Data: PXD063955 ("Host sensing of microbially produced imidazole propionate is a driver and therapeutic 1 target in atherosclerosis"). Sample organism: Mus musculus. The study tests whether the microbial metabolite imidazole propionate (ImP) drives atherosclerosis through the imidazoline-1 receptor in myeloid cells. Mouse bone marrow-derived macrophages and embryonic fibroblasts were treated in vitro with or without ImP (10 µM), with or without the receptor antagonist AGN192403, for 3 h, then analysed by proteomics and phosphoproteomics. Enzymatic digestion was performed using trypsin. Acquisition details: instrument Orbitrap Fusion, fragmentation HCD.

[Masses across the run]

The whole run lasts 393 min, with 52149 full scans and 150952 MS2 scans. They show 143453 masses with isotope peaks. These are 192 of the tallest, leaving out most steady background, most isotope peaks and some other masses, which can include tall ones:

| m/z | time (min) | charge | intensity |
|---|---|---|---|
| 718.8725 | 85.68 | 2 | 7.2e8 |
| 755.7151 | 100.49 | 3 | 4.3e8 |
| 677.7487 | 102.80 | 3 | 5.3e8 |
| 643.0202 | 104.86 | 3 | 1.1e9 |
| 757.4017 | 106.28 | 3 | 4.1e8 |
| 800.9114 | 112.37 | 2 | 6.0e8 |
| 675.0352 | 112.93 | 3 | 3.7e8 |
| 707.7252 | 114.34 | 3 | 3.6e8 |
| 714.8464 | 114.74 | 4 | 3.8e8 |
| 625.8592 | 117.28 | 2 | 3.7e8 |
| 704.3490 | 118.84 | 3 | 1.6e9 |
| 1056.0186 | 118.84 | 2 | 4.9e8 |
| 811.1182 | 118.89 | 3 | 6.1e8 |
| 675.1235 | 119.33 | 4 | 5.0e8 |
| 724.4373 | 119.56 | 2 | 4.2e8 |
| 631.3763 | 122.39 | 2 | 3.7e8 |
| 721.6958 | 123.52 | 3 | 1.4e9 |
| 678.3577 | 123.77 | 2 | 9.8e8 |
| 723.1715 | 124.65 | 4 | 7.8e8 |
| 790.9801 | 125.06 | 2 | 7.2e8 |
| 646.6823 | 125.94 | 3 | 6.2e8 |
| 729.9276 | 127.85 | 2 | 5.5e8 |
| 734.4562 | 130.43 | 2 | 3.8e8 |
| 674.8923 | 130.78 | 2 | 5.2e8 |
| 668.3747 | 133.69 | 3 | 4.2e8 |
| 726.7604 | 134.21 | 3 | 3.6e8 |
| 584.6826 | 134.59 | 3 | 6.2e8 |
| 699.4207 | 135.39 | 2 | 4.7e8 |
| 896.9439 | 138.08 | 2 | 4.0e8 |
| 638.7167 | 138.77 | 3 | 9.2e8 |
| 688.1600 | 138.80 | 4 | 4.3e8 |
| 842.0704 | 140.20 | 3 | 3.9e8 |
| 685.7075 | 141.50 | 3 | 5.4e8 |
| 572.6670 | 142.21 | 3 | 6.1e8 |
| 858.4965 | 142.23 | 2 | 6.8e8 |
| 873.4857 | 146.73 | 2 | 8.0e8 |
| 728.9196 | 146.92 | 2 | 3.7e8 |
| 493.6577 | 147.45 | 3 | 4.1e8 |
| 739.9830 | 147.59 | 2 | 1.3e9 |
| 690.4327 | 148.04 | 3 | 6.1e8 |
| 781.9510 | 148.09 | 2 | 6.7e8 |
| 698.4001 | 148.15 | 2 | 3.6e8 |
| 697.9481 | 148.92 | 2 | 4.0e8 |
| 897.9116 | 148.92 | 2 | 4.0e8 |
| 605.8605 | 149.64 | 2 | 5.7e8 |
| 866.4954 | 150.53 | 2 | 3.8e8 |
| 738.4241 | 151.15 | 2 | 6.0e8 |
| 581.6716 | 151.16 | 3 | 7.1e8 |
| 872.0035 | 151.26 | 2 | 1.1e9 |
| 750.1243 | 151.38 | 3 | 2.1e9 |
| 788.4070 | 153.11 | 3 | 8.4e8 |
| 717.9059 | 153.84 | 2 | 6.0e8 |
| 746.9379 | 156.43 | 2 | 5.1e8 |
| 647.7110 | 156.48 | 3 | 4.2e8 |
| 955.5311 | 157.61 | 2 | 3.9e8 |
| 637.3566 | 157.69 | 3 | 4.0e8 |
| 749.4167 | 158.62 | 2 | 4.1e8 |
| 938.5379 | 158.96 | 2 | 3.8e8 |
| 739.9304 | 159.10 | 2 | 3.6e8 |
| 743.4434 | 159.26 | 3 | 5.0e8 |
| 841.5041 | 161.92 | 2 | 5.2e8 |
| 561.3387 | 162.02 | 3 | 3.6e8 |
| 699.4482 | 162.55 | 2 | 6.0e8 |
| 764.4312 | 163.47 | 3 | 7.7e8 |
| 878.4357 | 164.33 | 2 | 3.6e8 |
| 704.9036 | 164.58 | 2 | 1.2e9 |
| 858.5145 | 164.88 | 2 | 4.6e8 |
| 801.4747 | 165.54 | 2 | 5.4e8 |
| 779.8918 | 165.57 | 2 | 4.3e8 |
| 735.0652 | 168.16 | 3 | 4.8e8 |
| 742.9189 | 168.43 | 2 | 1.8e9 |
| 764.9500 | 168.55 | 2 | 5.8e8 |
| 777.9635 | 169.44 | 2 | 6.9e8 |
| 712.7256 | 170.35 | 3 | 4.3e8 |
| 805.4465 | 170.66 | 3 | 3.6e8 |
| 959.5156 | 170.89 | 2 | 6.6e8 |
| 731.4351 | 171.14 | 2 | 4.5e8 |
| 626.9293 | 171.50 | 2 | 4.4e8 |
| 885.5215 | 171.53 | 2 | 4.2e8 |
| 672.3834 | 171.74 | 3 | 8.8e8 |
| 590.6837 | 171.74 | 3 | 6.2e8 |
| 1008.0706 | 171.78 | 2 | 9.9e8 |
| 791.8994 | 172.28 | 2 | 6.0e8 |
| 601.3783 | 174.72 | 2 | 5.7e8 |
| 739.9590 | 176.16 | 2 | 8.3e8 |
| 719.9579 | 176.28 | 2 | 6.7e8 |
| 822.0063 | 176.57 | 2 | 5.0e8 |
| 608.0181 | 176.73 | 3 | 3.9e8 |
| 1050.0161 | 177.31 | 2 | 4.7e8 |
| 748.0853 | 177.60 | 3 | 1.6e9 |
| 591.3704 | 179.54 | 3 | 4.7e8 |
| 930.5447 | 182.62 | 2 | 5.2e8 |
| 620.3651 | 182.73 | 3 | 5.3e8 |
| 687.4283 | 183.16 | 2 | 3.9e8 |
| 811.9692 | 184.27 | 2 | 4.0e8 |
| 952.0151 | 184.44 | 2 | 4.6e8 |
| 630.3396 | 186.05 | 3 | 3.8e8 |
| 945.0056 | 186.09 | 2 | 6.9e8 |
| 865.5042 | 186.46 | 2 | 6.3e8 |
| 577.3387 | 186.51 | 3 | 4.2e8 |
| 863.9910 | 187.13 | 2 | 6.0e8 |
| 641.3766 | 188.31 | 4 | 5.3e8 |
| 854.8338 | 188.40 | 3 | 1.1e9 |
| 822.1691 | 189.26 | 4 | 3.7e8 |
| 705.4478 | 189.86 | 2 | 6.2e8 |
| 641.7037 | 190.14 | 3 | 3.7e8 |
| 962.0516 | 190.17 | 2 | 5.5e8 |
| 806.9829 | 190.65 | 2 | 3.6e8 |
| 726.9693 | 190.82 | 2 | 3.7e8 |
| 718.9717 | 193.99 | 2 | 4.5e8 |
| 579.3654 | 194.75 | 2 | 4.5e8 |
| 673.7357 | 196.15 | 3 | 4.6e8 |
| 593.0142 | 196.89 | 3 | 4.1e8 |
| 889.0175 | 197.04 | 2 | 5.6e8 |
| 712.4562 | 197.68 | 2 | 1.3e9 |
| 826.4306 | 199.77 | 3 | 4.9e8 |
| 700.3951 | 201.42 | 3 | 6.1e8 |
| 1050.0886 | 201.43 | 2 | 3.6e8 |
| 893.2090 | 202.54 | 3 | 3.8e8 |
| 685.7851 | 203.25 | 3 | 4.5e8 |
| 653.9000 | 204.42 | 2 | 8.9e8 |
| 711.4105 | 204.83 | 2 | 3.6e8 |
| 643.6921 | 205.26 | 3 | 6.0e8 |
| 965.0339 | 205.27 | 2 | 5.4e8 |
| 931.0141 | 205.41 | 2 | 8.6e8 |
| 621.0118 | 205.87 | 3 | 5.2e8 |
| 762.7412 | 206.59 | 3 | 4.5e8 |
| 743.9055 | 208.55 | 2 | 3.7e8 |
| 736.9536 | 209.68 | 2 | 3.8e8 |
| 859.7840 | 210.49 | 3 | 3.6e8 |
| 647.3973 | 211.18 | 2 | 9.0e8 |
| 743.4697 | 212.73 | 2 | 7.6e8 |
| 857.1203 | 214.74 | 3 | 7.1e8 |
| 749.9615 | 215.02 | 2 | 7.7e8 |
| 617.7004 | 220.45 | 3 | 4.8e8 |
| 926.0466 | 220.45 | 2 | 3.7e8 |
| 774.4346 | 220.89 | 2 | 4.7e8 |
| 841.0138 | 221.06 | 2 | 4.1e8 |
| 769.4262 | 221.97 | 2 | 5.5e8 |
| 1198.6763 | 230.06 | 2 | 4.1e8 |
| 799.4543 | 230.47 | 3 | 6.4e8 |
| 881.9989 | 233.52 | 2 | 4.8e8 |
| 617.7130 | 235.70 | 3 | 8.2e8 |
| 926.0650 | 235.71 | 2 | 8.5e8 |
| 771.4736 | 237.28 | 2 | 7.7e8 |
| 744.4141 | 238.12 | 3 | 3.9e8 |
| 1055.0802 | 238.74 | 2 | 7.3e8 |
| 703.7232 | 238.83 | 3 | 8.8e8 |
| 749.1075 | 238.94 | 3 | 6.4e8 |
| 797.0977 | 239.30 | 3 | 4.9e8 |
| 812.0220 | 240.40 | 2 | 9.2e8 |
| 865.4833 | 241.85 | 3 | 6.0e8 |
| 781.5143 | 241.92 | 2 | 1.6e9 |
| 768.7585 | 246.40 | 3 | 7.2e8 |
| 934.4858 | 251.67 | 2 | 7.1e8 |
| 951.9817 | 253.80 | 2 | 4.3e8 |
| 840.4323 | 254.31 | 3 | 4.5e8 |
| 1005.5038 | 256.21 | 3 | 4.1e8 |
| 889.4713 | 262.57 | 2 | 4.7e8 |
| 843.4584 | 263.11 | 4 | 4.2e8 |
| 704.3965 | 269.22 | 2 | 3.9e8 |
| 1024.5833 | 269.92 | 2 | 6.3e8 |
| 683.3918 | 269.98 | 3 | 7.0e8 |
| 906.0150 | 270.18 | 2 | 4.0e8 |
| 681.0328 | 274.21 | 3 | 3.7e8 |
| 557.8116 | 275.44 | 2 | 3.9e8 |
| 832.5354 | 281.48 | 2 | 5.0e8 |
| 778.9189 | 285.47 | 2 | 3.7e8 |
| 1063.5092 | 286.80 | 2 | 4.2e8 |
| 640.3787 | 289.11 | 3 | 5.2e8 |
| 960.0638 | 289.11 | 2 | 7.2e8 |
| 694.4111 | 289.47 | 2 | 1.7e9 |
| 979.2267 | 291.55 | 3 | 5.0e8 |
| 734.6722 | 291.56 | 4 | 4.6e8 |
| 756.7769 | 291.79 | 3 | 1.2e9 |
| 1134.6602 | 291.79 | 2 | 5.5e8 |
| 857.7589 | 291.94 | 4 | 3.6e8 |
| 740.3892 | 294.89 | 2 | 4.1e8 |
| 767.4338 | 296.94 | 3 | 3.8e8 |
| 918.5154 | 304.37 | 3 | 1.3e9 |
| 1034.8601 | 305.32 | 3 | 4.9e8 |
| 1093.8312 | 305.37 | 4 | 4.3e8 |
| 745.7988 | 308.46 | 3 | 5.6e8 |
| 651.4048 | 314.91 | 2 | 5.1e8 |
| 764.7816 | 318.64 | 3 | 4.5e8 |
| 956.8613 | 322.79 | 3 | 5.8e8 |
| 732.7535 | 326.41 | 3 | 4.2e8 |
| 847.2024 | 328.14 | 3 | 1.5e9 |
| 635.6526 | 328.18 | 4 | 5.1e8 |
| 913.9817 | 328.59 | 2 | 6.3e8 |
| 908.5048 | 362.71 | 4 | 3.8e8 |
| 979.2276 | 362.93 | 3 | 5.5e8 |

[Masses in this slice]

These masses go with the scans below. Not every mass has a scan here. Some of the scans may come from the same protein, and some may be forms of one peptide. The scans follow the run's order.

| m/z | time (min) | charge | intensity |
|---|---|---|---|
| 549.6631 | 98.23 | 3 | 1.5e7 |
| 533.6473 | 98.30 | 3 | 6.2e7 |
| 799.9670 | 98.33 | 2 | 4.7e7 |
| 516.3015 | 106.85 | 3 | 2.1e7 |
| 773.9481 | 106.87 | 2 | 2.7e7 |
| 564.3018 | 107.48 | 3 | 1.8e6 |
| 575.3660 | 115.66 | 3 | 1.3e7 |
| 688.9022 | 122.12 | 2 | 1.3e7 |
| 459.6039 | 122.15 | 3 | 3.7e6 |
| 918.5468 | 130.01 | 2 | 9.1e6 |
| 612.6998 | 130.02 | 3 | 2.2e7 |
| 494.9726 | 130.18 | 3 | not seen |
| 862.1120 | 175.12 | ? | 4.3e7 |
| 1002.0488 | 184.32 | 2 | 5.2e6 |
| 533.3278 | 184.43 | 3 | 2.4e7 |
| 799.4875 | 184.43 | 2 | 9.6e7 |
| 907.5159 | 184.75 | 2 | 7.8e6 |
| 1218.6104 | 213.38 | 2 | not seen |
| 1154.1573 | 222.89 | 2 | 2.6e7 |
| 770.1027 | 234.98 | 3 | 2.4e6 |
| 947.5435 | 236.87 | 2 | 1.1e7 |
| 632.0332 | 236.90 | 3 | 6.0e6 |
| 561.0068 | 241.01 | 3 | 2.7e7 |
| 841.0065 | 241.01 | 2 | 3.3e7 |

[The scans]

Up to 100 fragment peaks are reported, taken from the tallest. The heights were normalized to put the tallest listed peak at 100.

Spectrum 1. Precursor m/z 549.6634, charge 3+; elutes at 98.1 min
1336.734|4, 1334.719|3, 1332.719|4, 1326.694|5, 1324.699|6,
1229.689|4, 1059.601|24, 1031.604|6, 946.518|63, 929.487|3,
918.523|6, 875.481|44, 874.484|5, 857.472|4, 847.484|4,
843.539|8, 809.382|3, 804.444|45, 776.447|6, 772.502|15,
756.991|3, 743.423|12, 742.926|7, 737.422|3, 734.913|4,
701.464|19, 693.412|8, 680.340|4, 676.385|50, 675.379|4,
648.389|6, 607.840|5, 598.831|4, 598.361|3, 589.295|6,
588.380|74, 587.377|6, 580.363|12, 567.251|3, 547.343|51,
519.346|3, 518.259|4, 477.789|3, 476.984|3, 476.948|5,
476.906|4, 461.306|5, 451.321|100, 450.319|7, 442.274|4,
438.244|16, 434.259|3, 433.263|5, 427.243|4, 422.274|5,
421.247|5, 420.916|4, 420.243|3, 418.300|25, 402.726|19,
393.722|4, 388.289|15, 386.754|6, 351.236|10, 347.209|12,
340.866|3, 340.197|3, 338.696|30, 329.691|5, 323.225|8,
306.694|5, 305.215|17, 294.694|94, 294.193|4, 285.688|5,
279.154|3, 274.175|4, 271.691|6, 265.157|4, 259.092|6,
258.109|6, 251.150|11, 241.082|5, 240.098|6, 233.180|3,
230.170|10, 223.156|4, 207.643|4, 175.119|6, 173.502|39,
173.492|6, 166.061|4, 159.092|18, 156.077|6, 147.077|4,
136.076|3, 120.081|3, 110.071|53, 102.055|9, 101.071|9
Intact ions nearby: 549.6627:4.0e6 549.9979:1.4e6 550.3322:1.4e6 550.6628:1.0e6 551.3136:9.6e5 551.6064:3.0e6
Fragment ions: y1 451.321; y2 588.380; y2²⁺ 294.694; y3 701.464; y3²⁺ 351.236; y4 772.502; y4²⁺ 386.754; y5 843.539; y5²⁺ 422.274; y8 1229.689; b1 418.300; b2 547.343; b3 676.385; b4 804.444; b5 875.481; b6 946.518; b7 1059.601; b8²⁺ 598.831; y6-NH3²⁺ 477.789; b5-H2O 857.472; b6-NH3 929.487; a2 519.346; a3 648.389; a4 776.447; a5 847.484; a6 918.523; a7 1031.604; int(LH-CO) 223.156; int(EQ-H2O) 240.098; int(EE-H2O) 241.082; int(LH) 251.150; int(EQ) 258.109; int(EE) 259.092; immonium Q 101.071; immonium E 102.055; immonium H 110.071; tag ion 305.215
Candidate sequences:
  (+304.21)-LEEQAALHK(+304.21) (0.99)
Source protein: Plectin (Plec, Q9QXS1)

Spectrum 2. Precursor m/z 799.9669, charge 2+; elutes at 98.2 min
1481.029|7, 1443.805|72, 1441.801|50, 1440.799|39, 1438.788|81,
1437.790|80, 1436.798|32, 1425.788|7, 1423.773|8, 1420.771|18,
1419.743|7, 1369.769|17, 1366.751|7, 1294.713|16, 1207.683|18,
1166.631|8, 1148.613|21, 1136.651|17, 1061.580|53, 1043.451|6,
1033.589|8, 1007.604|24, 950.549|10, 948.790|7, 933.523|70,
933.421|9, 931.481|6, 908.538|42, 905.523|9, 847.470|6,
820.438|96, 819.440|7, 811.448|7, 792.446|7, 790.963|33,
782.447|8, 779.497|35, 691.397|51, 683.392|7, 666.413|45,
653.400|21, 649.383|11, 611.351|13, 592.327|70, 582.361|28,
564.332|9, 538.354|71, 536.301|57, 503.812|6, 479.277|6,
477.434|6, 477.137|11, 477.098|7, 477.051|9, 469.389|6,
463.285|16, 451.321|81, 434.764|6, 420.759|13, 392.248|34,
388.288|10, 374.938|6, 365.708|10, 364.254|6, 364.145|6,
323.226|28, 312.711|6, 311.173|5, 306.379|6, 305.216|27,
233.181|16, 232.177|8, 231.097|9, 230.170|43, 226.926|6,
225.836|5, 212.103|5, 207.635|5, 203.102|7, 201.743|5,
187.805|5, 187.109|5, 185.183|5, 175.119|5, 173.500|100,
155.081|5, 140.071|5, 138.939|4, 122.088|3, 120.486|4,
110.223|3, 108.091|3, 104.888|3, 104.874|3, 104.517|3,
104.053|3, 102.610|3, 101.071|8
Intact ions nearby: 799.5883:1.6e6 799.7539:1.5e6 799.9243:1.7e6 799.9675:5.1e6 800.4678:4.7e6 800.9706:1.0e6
Fragment ions: y1 451.321; y2 538.354; y3 666.413; y4 779.497; y5 908.538; y6 1007.604; y7 1136.651; y8 1207.683; b1 392.248; b2 463.285; b3 592.327; b4 691.397; b5 820.438; b6 933.523; b7 1061.580; b8 1148.613; y3-NH3 649.383; a1 364.254; a3 564.332; a5 792.446; a6 905.523; a7 1033.589; precursor-H2O²⁺ 790.963; immonium Q 101.071; tag ion 305.216
Candidate sequences:
  (+304.21)-SAEVELQSK(+304.21) (0.99)
Source protein: Plectin (Plec, Q9QXS1)

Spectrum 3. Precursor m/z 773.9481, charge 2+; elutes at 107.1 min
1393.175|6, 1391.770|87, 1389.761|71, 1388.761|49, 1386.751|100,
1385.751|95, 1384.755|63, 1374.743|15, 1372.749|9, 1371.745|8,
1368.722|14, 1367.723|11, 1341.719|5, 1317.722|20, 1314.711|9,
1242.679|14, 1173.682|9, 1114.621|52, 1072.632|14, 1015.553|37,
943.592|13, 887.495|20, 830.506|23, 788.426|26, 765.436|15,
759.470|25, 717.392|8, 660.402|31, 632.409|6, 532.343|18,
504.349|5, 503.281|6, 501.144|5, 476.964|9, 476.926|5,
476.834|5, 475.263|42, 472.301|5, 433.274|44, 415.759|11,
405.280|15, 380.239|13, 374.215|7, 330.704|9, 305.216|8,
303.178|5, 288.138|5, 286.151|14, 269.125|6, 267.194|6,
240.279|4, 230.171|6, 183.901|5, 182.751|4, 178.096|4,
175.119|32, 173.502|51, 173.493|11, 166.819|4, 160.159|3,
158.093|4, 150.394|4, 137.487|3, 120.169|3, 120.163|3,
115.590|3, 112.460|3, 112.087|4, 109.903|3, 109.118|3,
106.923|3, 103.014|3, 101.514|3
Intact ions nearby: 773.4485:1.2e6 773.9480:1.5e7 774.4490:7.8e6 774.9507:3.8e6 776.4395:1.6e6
Fragment ions: y1 175.119; y2 303.178; y3 374.215; y4 475.263; y6 717.392; y7 788.426; y8 887.495; y9 1015.553; y10 1114.621; b1 433.274; b2 532.343; b3 660.402; b4 759.470; b5 830.506; b6 943.592; b7 1072.632; b8 1173.682; y1-NH3 158.093; y2-NH3 286.151; a1 405.280; a2 504.349; a3 632.409; precursor-NH3²⁺ 765.436; immonium R-NH3 112.087; tag ion 305.216
Candidate sequences:
  (+304.21)-QVQVALETAQR (0.99)
Source protein: Plectin (Plec, Q9QXS1)

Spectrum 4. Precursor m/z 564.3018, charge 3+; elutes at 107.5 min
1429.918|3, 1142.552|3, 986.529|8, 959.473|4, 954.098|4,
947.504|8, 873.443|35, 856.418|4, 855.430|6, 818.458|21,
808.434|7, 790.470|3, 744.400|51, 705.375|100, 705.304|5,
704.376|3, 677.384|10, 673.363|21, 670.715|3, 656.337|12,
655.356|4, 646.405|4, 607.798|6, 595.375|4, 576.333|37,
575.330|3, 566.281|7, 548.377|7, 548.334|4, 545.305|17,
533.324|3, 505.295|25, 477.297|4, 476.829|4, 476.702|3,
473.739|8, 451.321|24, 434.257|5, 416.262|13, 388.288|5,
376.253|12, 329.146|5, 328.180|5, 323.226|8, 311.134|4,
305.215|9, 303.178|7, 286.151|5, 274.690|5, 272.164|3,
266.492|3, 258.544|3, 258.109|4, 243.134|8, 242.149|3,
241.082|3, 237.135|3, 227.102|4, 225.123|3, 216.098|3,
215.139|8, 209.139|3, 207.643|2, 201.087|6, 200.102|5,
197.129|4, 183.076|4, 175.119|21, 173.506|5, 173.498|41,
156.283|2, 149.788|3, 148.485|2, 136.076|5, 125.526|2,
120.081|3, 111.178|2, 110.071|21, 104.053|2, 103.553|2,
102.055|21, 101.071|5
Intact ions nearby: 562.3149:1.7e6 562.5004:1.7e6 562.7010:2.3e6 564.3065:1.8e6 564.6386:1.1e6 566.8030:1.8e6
Fragment ions: y1 175.119; y2 303.178; y3 416.262; y4 545.305; y5 673.363; y6 744.400; y7 873.443; y8 986.529; b1 376.253; b2 505.295; b3 576.333; b4 705.375; b5 818.458; b6 947.504; y2-NH3 286.151; y5-H2O 655.356; y5-NH3 656.337; y5-H2O²⁺ 328.180; y7-H2O 855.430; y7-NH3 856.418; a2 477.297; a3 548.334; a4 677.384; int(AQ) 200.102; int(Q(+0.98)A) 201.087; int(EL-CO) 215.139; int(EL-H2O) 225.123; int(LQ) 242.149; int(EL) 243.134; int(QE) 258.109; int(EAQ-H2O) 311.134; int(EAQ) 329.146; immonium Q 101.071; immonium E 102.055; tag ion 305.215
Candidate sequences:
  (+304.21)-AQ(+0.98)AELEAQELQR (0.99)
Source protein: Plectin (Plec, Q9QXS1)

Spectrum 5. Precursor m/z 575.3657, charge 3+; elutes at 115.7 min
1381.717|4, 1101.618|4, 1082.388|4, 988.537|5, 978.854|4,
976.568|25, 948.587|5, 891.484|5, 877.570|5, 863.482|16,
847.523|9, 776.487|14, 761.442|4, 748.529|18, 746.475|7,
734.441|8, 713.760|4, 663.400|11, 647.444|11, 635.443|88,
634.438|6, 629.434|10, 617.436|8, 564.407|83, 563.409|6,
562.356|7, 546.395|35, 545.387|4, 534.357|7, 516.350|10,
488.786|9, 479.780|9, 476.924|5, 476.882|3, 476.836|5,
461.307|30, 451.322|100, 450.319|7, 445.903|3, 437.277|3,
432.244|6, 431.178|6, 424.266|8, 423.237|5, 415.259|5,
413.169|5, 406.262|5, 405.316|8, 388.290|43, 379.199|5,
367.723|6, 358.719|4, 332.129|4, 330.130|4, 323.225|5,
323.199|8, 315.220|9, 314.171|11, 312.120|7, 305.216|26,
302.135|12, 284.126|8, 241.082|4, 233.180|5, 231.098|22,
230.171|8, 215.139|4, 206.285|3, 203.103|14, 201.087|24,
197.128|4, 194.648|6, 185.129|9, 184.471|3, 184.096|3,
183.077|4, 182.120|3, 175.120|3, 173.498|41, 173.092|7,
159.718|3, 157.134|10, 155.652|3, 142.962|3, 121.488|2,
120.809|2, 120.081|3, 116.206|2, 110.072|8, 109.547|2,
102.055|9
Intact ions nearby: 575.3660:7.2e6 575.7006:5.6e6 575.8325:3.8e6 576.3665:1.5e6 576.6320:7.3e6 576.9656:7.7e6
Fragment ions: y1 451.322; y2 564.407; y3 635.443; y4 748.529; y5 877.570; b2 546.395; b3 647.444; b4 776.487; b5 847.523; b5²⁺ 424.266; b6 976.568; b6²⁺ 488.786; y3-H2O 617.436; b3-H2O 629.434; b3-H2O²⁺ 315.220; b5-H2O²⁺ 415.259; b6-H2O²⁺ 479.780; int(IA-CO) 157.134; int(EA-CO) 173.092; int(EA-H2O) 183.077; int(IA) 185.129; int(EA) 201.087; int(TE-CO) 203.103; int(TE) 231.098; int(TEA-H2O) 284.126; int(TEA) 302.135; int(EAE-H2O) 312.120; int(AEI) 314.171; int(EAE) 330.130; int(TEAE) 431.178; int(K(+304.21)T-H2O) 516.350; int(K(+304.21)T) 534.357; int(K(+304.21)TE) 663.400; int(K(+304.21)TEA) 734.441; immonium E 102.055; tag ion 305.216
Candidate sequences:
  LK(+304.21)TEAEIALK(+304.21) (0.99)
Source protein: Plectin (Plec, Q9QXS1)

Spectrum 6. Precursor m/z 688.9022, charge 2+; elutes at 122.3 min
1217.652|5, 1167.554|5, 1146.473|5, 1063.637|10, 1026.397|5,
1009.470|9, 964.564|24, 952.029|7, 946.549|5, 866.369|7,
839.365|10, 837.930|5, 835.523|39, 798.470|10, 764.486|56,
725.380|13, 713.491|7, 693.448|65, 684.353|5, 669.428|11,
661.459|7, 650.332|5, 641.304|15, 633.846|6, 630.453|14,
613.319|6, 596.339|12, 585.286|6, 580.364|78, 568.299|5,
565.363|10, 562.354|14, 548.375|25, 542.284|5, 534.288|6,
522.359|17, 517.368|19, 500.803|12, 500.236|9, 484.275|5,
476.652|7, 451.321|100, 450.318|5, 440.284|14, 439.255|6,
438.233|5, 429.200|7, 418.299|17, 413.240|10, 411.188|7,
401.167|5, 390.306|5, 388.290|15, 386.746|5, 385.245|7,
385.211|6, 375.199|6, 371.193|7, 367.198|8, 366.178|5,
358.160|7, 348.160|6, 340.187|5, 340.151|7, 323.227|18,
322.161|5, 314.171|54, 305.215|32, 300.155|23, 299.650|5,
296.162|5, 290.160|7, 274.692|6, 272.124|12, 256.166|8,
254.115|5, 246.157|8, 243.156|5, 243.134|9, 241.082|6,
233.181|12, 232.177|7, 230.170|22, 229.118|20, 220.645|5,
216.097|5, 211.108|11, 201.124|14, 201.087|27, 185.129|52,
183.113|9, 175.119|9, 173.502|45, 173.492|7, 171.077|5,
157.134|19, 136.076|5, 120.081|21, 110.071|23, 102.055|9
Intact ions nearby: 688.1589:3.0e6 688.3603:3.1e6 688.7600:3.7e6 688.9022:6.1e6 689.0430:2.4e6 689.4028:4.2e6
Fragment ions: y1 451.321; y2 580.364; y3 693.448; y4 764.486; y5 835.523; y6 964.564; y7 1063.637; b2 185.129; b3 314.171; b4 413.240; b5 542.284; b6 613.319; b7 684.353; y2-H2O 562.354; y6-H2O 946.549; b3-H2O 296.162; a2 157.134; a4 385.245; int(EAA-H2O) 254.115; int(AAL) 256.166; int(EAA) 272.124; int(AEV) 300.155; int(EVE-H2O) 340.151; int(EVE) 358.160; int(VEAA) 371.193; int(EAAL) 385.211; int(AEVE) 429.200; immonium E 102.055; tag ion 305.215
Candidate sequences:
  LAEVEAALEK(+304.21) (0.99)
Source protein: Plectin (Plec, Q9QXS1)

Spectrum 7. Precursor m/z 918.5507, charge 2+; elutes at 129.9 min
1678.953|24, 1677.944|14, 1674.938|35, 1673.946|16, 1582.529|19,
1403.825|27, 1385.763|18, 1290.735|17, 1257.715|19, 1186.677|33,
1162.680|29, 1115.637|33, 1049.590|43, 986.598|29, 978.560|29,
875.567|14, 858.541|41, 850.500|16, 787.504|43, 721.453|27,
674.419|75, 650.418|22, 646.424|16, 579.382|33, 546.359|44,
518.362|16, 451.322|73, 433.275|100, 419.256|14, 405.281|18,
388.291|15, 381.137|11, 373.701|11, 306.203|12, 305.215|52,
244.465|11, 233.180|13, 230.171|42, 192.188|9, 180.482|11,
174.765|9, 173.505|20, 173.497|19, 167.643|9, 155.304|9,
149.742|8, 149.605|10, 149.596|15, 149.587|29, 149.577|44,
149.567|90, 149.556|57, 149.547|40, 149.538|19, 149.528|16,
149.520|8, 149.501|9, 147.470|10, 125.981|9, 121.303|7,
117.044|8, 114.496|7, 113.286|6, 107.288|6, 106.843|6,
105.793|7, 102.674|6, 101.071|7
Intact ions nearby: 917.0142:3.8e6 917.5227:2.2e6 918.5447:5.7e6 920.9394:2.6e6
Fragment ions: y1 451.322; y2 579.382; y3 650.418; y4 721.453; y5 850.500; y6 978.560; y7 1049.590; y8 1162.680; y9 1290.735; y10 1403.825; b1 433.275; b2 546.359; b3 674.419; b4 787.504; b5 858.541; b6 986.598; b7 1115.637; b8 1186.677; b9 1257.715; b10 1385.763; a1 405.281; a2 518.362; a3 646.424; immonium Q 101.071; tag ion 305.215
Candidate sequences:
  (+304.21)-QLQLAQEAAQK(+304.21) (0.99)
Source protein: Plectin (Plec, Q9QXS1)

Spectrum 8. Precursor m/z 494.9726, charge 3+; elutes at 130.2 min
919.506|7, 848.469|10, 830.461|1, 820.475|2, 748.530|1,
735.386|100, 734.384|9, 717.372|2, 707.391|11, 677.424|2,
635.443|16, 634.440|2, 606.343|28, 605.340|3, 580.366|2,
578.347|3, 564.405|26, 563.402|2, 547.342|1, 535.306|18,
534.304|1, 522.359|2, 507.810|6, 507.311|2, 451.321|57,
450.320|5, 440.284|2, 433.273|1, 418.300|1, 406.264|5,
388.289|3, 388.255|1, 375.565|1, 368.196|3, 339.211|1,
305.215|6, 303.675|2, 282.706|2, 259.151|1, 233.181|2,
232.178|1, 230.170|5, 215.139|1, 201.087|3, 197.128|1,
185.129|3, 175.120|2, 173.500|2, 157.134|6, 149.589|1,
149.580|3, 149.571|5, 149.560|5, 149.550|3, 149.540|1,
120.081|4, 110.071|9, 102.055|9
Against scan 5, this peptide measures about 241.18 Da lighter. Recurring here: that scan's y1, y2, y3 and y4. Shifted by that mass: that scan's b3 to 406.264 (b1 here), b4 to 535.306 (b2 here), b5 to 606.343 (b3 here), b6 to 735.386 (b4 here).
Fragment ions: y1 451.321; y2 564.405; y2²⁺ 282.706; y3 635.443; y4 748.530; b1 406.264; b2 535.306; b3 606.343; b4 735.386; b5 848.469; b6 919.506; b4-H2O 717.372; b5-H2O 830.461; a2 507.311; a3 578.347; a4 707.391; a5 820.475; int(IA-CO) 157.134; int(IA) 185.129; int(EA) 201.087; immonium E 102.055; tag ion 305.215
Candidate sequences:
  (+304.21)-TEAEIALK(+304.21) (0.99)
Source protein: Plectin (Plec, Q9QXS1)

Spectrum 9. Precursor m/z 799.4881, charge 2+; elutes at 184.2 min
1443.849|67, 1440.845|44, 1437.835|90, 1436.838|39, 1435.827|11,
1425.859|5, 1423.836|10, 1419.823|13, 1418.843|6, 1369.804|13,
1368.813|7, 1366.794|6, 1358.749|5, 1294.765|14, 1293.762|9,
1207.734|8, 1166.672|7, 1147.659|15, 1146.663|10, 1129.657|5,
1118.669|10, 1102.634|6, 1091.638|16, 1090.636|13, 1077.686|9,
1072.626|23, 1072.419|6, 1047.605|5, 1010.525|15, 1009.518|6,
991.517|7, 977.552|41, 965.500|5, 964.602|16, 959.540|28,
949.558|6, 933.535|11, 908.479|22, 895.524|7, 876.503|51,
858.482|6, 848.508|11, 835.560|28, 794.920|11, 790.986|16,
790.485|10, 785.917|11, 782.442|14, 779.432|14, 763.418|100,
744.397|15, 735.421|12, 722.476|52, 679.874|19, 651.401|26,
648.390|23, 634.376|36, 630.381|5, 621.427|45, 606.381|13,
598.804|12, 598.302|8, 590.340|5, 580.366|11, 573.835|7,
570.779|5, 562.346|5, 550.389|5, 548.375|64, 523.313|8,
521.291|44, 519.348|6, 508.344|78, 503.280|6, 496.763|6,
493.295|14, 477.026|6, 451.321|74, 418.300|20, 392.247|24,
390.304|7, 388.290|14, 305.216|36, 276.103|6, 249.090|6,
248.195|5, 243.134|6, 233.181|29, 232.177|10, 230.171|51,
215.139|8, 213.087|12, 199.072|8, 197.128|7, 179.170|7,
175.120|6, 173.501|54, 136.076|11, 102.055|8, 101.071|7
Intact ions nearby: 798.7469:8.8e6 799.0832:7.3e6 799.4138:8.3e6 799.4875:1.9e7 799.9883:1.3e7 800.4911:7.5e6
Fragment ions: y1 451.321; y2 508.344; y3 621.427; y4 722.476; y5 835.560; y6 964.602; y7 1077.686; b1 392.247; b2 521.291; b3 634.376; b4 763.418; b5 876.503; b6 977.552; b7 1090.636; b8 1147.659; b2-H2O 503.280; b6-H2O 959.540; b7-H2O 1072.626; b8-H2O 1129.657; a2 493.295; a3 606.381; a4 735.421; a5 848.508; a6 949.558; precursor-H2O²⁺ 790.485; int(LT-H2O) 197.128; int(LT) 215.139; int(EL) 243.134; immonium E 102.055; tag ion 305.216; precursor-H2O²⁺ M+1 790.986; b7 M+1 1091.638
Candidate sequences:
  (+304.21)-SELELTLGK(+304.21) (0.99)
Source protein: Plectin (Plec, Q9QXS1)

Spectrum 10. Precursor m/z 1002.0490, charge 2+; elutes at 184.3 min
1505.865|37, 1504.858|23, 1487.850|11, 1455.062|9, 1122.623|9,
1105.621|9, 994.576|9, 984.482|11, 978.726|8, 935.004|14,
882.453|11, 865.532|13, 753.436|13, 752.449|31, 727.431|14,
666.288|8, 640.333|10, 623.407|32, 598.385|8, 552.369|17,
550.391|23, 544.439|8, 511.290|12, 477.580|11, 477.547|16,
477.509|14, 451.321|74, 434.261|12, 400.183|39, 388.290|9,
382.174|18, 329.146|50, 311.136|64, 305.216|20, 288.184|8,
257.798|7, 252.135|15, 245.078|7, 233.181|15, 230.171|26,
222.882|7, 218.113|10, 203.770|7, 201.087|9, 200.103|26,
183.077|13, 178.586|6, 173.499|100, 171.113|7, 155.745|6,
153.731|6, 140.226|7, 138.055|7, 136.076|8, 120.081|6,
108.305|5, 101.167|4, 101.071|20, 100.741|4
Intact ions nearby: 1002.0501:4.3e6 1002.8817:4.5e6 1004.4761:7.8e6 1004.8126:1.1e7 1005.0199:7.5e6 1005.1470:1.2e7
Fragment ions: y1 451.321; y2 552.369; y3 623.407; y4 752.449; y5 865.532; y6 994.576; y11 1504.858; b2 201.087; b3 329.146; b4 400.183; b2-H2O 183.077; b3-H2O 311.136; b4-H2O 382.174; int(AV) 171.113; int(AQ) 200.103; int(PATLQ) 511.290; int(PATLQE) 640.333; immonium Q 101.071; tag ion 305.216; y11 M+1 1505.865
Candidate sequences:
  EAQAVPATLQELEATK(+304.21) (0.99)
Source protein: Plectin (Plec, Q9QXS1)

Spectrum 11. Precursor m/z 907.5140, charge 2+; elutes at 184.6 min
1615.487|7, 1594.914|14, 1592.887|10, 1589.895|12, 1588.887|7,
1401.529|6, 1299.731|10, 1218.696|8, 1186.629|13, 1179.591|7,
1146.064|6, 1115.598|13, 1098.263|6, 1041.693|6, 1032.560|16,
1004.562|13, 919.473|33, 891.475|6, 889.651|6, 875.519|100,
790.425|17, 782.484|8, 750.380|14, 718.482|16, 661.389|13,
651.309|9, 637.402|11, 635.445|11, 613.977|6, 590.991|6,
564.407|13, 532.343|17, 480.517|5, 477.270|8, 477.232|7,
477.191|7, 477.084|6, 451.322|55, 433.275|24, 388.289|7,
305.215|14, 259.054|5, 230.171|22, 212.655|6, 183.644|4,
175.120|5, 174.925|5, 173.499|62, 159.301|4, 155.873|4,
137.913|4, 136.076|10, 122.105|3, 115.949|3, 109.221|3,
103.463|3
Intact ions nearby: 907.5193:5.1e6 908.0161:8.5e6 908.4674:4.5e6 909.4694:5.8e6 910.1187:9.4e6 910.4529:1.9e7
Fragment ions: y1 451.322; y2 564.407; y3 635.445; y4 782.484; b1 433.275; b2 532.343; b3 661.389; b4 790.425; b5 919.473; b6 1032.560; b7 1179.591; y4-CH4SO 718.482; y8-CH4SO 1218.696; b7-CH4SO 1115.598; b8-CH4SO 1186.629; a5 891.475; a6 1004.562; precursor-CH4SO²⁺ 875.519; tag ion 305.215
Candidate sequences:
  (+304.21)-QVEEEIM(+15.99)ALK(+304.21) (0.99)
Source protein: Plectin (Plec, Q9QXS1)

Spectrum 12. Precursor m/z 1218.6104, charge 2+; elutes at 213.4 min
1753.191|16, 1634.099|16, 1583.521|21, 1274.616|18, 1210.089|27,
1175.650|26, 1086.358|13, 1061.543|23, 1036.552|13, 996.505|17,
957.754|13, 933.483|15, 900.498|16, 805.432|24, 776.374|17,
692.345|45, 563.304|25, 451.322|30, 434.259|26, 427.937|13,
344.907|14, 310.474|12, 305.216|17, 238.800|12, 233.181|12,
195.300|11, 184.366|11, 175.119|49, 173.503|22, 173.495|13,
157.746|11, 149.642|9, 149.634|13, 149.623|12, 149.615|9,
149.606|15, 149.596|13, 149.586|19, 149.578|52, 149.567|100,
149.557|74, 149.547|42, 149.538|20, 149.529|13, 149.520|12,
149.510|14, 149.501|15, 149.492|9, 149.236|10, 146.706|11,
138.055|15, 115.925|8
Fragment ions: y1 175.119; y6 776.374; y10 1274.616; b1 434.259; b2 563.304; b3 692.345; b4 805.432; b5 933.483; b6 1061.543; precursor-NH3²⁺ 1210.089; tag ion 305.216
Candidate sequences:
  (+304.21)-EEELQQTLQQEQNMLDR (0.99)
Source protein: Plectin (Plec, Q9QXS1)

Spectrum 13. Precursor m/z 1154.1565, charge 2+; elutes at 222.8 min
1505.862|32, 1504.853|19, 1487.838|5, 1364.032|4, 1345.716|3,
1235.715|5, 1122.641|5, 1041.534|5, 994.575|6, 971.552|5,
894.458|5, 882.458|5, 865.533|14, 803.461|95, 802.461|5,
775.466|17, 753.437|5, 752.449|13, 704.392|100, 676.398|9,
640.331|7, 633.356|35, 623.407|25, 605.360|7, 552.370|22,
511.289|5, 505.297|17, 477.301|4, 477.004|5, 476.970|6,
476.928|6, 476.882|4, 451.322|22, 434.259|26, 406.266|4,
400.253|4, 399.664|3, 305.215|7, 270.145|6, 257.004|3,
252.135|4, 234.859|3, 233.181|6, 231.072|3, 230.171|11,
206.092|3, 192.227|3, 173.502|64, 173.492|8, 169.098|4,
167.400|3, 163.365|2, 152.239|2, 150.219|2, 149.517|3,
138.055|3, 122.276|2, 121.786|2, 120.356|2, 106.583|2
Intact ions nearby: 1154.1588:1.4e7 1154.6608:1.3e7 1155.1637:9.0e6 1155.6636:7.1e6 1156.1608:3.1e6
Against scan 10, this peptide measures about 304.21 Da heavier. The peaks in common include that scan's y1, y2, y3, y4, y5, y6 and y11. Moved by the same mass: that scan's b2 to 505.297, b3 to 633.356, b4 to 704.392.
Fragment ions: y1 451.322; y2 552.370; y3 623.407; y4 752.449; y5 865.533; y6 994.575; y7 1122.641; y8 1235.715; y11 1504.853; y12²⁺ 802.461; b1 434.259; b2 505.297; b3 633.356; b4 704.392; b5 803.461; b7 971.552; y11-NH3 1487.838; a1 406.266; a2 477.301; a3 605.360; a4 676.398; a5 775.466; int(PA) 169.098; int(PAT-H2O) 252.135; int(PAT) 270.145; int(PATLQ) 511.289; int(PATLQE) 640.331; tag ion 305.215; y11 M+1 1505.862
Candidate sequences:
  (+304.21)-EAQAVPATLQELEATK(+304.21) (0.99)
Source protein: Plectin (Plec, Q9QXS1)

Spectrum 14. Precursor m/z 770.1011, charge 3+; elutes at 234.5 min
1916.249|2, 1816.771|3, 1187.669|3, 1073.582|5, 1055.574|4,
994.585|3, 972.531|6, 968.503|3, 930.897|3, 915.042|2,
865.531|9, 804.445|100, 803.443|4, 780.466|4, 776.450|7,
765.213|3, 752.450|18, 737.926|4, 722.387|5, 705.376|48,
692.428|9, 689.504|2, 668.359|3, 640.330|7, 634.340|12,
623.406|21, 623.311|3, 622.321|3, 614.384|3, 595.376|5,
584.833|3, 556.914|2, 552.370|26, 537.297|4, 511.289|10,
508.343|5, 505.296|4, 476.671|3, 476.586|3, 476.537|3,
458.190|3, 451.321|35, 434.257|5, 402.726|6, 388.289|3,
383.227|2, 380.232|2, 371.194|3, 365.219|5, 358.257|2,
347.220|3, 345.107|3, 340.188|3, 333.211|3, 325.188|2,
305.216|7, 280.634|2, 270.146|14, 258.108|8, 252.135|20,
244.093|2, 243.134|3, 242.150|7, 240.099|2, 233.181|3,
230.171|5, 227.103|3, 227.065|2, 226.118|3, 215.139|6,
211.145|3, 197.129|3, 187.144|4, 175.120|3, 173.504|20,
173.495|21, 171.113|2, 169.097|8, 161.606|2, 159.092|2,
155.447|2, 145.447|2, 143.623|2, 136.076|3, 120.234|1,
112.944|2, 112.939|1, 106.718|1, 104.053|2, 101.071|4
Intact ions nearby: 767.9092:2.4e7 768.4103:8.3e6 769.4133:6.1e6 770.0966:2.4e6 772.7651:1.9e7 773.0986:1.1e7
Against scan 13, the neutral mass is about 0.98 Da heavier. The peaks in common include that scan's b1, b2, y1, y2, y3, y4, y5 and y6. Moved by the same mass: that scan's b3 to 634.340, b4 to 705.376, b5 to 804.445, b7 to 972.531.
Fragment ions: y1 451.321; y2 552.370; y3 623.406; y4 752.450; y5 865.531; y6 994.585; b1 434.257; b2 505.296; b3 634.340; b4 705.376; b5 804.445; b7 972.531; b8 1073.582; b8-H2O 1055.574; a5 776.450; int(PA) 169.097; int(AV) 171.113; int(TL-CO) 187.144; int(VP) 197.129; int(TL) 215.139; int(QE-H2O) 240.099; int(LQ) 242.150; int(EL) 243.134; int(PAT-H2O) 252.135; int(QE) 258.108; int(PAT) 270.146; int(LQE) 371.194; int(PATLQ) 511.289; int(PATLQE) 640.330; immonium Q 101.071; tag ion 305.216
Candidate sequences:
  (+304.21)-EAQ(+0.98)AVPATLQELEATK(+304.21) (0.99)
Source protein: Plectin (Plec, Q9QXS1)

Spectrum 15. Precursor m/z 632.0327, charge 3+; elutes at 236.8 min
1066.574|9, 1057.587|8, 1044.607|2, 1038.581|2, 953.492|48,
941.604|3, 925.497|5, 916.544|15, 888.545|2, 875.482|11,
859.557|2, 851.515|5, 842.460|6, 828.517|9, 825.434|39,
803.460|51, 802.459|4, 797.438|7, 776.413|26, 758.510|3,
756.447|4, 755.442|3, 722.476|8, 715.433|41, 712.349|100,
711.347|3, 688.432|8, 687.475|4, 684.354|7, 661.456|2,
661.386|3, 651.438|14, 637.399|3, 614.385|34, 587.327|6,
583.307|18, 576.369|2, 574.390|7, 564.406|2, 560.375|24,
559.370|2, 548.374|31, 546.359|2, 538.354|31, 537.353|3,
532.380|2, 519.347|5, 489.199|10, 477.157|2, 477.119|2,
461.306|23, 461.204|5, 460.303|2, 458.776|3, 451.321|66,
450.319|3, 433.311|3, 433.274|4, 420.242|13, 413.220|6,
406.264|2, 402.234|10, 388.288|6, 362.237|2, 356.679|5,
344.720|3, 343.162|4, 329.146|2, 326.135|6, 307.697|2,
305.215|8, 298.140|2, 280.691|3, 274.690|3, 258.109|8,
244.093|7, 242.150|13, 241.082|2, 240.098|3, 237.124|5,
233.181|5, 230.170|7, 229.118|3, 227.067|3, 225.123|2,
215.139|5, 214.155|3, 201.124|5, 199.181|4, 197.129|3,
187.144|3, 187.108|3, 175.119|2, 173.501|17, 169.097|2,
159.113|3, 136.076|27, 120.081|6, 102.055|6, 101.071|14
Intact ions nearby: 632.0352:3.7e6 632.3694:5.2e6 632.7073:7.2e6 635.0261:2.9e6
Fragment ions: y1 451.321; y2 614.385; y2²⁺ 307.697; y3 715.433; y4 828.517; y5 941.604; b1 420.242; b2 583.307; b3 712.349; b4 825.434; b5 953.492; b6 1066.574; y1-H2O 433.311; a3 684.354; a4 797.438; a5 925.497; a6 1038.581; int(IT-CO) 187.144; int(IT-H2O) 197.129; int(LQ-CO) 214.155; int(IT) 215.139; int(LQ) 242.150; immonium Q 101.071; immonium E 102.055; immonium Y 136.076; tag ion 305.215
Candidate sequences:
  (+304.21)-DYELQLITYK(+304.21) (0.99)
Source protein: Plectin (Plec, Q9QXS1)

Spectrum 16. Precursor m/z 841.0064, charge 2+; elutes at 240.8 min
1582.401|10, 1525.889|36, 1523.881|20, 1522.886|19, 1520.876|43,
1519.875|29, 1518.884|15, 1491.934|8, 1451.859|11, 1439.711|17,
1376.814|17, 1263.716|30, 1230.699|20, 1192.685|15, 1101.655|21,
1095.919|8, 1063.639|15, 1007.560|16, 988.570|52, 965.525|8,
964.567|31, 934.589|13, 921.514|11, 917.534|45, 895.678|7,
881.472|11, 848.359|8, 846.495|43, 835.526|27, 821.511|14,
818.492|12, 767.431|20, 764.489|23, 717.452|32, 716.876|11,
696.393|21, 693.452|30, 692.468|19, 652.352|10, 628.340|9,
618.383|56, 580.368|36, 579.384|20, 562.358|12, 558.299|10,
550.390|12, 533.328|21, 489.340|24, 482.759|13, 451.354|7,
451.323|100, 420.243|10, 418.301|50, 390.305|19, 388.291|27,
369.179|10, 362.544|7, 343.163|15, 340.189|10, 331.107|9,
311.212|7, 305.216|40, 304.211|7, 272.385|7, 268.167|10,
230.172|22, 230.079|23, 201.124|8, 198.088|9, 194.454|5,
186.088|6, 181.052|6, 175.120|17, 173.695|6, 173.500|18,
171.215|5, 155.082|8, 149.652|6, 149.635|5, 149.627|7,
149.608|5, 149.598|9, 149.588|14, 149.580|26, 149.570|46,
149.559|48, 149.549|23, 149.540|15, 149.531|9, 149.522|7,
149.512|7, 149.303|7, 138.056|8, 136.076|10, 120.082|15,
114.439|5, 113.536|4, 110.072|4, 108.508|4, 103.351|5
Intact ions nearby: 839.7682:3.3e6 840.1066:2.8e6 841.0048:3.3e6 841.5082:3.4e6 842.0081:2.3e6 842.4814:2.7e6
Against scan 6, the neutral mass is about 304.21 Da heavier. The peaks in common include that scan's y1, y2, y3, y4, y5, y6 and y7. Moved by the same mass: scan 6's b2 to 489.340, b3 to 618.383, b4 to 717.452, b5 to 846.495, b6 to 917.534.
Fragment ions: y1 451.323; y2 580.368; y3 693.452; y4 764.489; y5 835.526; y6 964.567; y7 1063.639; y8 1192.685; y9 1263.716; b1 418.301; b2 489.340; b3 618.383; b4 717.452; b5 846.495; b6 917.534; b7 988.570; b8 1101.655; b9 1230.699; y2-H2O 562.358; a1 390.305; tag ion 305.216
Candidate sequences:
  (+304.21)-LAEVEAALEK(+304.21) (0.99)
Source protein: Plectin (Plec, Q9QXS1)

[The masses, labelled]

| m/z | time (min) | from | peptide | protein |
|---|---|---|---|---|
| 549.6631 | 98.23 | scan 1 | (+304.21)-LEEQAALHK(+304.21) | Plec |
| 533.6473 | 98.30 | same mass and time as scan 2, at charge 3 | (+304.21)-SAEVELQSK(+304.21) | Plec |
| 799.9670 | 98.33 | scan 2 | (+304.21)-SAEVELQSK(+304.21) | Plec |
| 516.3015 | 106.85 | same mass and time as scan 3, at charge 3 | (+304.21)-QVQVALETAQR | Plec |
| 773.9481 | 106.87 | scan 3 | (+304.21)-QVQVALETAQR | Plec |
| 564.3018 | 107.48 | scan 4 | (+304.21)-AQ(+0.98)AELEAQELQR | Plec |
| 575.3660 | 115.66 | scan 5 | LK(+304.21)TEAEIALK(+304.21) | Plec |
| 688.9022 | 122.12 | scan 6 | LAEVEAALEK(+304.21) | Plec |
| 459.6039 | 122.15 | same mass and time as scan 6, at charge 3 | LAEVEAALEK(+304.21) | Plec |
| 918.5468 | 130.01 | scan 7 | (+304.21)-QLQLAQEAAQK(+304.21) | Plec |
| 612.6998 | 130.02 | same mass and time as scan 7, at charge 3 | (+304.21)-QLQLAQEAAQK(+304.21) | Plec |
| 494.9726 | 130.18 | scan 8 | (+304.21)-TEAEIALK(+304.21) | Plec |
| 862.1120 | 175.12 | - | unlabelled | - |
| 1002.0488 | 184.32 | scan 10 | EAQAVPATLQELEATK(+304.21) | Plec |
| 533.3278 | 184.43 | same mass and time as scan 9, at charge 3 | (+304.21)-SELELTLGK(+304.21) | Plec |
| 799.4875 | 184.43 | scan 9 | (+304.21)-SELELTLGK(+304.21) | Plec |
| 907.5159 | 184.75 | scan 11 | (+304.21)-QVEEEIM(+15.99)ALK(+304.21) | Plec |
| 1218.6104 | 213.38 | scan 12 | (+304.21)-EEELQQTLQQEQNMLDR | Plec |
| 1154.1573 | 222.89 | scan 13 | (+304.21)-EAQAVPATLQELEATK(+304.21) | Plec |
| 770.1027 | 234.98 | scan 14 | (+304.21)-EAQ(+0.98)AVPATLQELEATK(+304.21) | Plec |
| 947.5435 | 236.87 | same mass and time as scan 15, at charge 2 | (+304.21)-DYELQLITYK(+304.21) | Plec |
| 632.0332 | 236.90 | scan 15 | (+304.21)-DYELQLITYK(+304.21) | Plec |
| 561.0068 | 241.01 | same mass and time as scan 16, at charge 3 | (+304.21)-LAEVEAALEK(+304.21) | Plec |
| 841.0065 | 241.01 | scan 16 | (+304.21)-LAEVEAALEK(+304.21) | Plec |

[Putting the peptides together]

- Scans 1, 2, 3, 4, 5, 6, 7, 8, 9, 10, 11, 12, 13, 14, 15 and 16: 13 peptides of Plectin (Plec, Q9QXS1). These scans cover residues 1210-1218, 1259-1274, 1426-1435, 1507-1516, 1529-1540, 1707-1726, 1993-2002, 2025-2033, 2067-2076, 2180-2190 and 2207-2223 of its 4691 residues.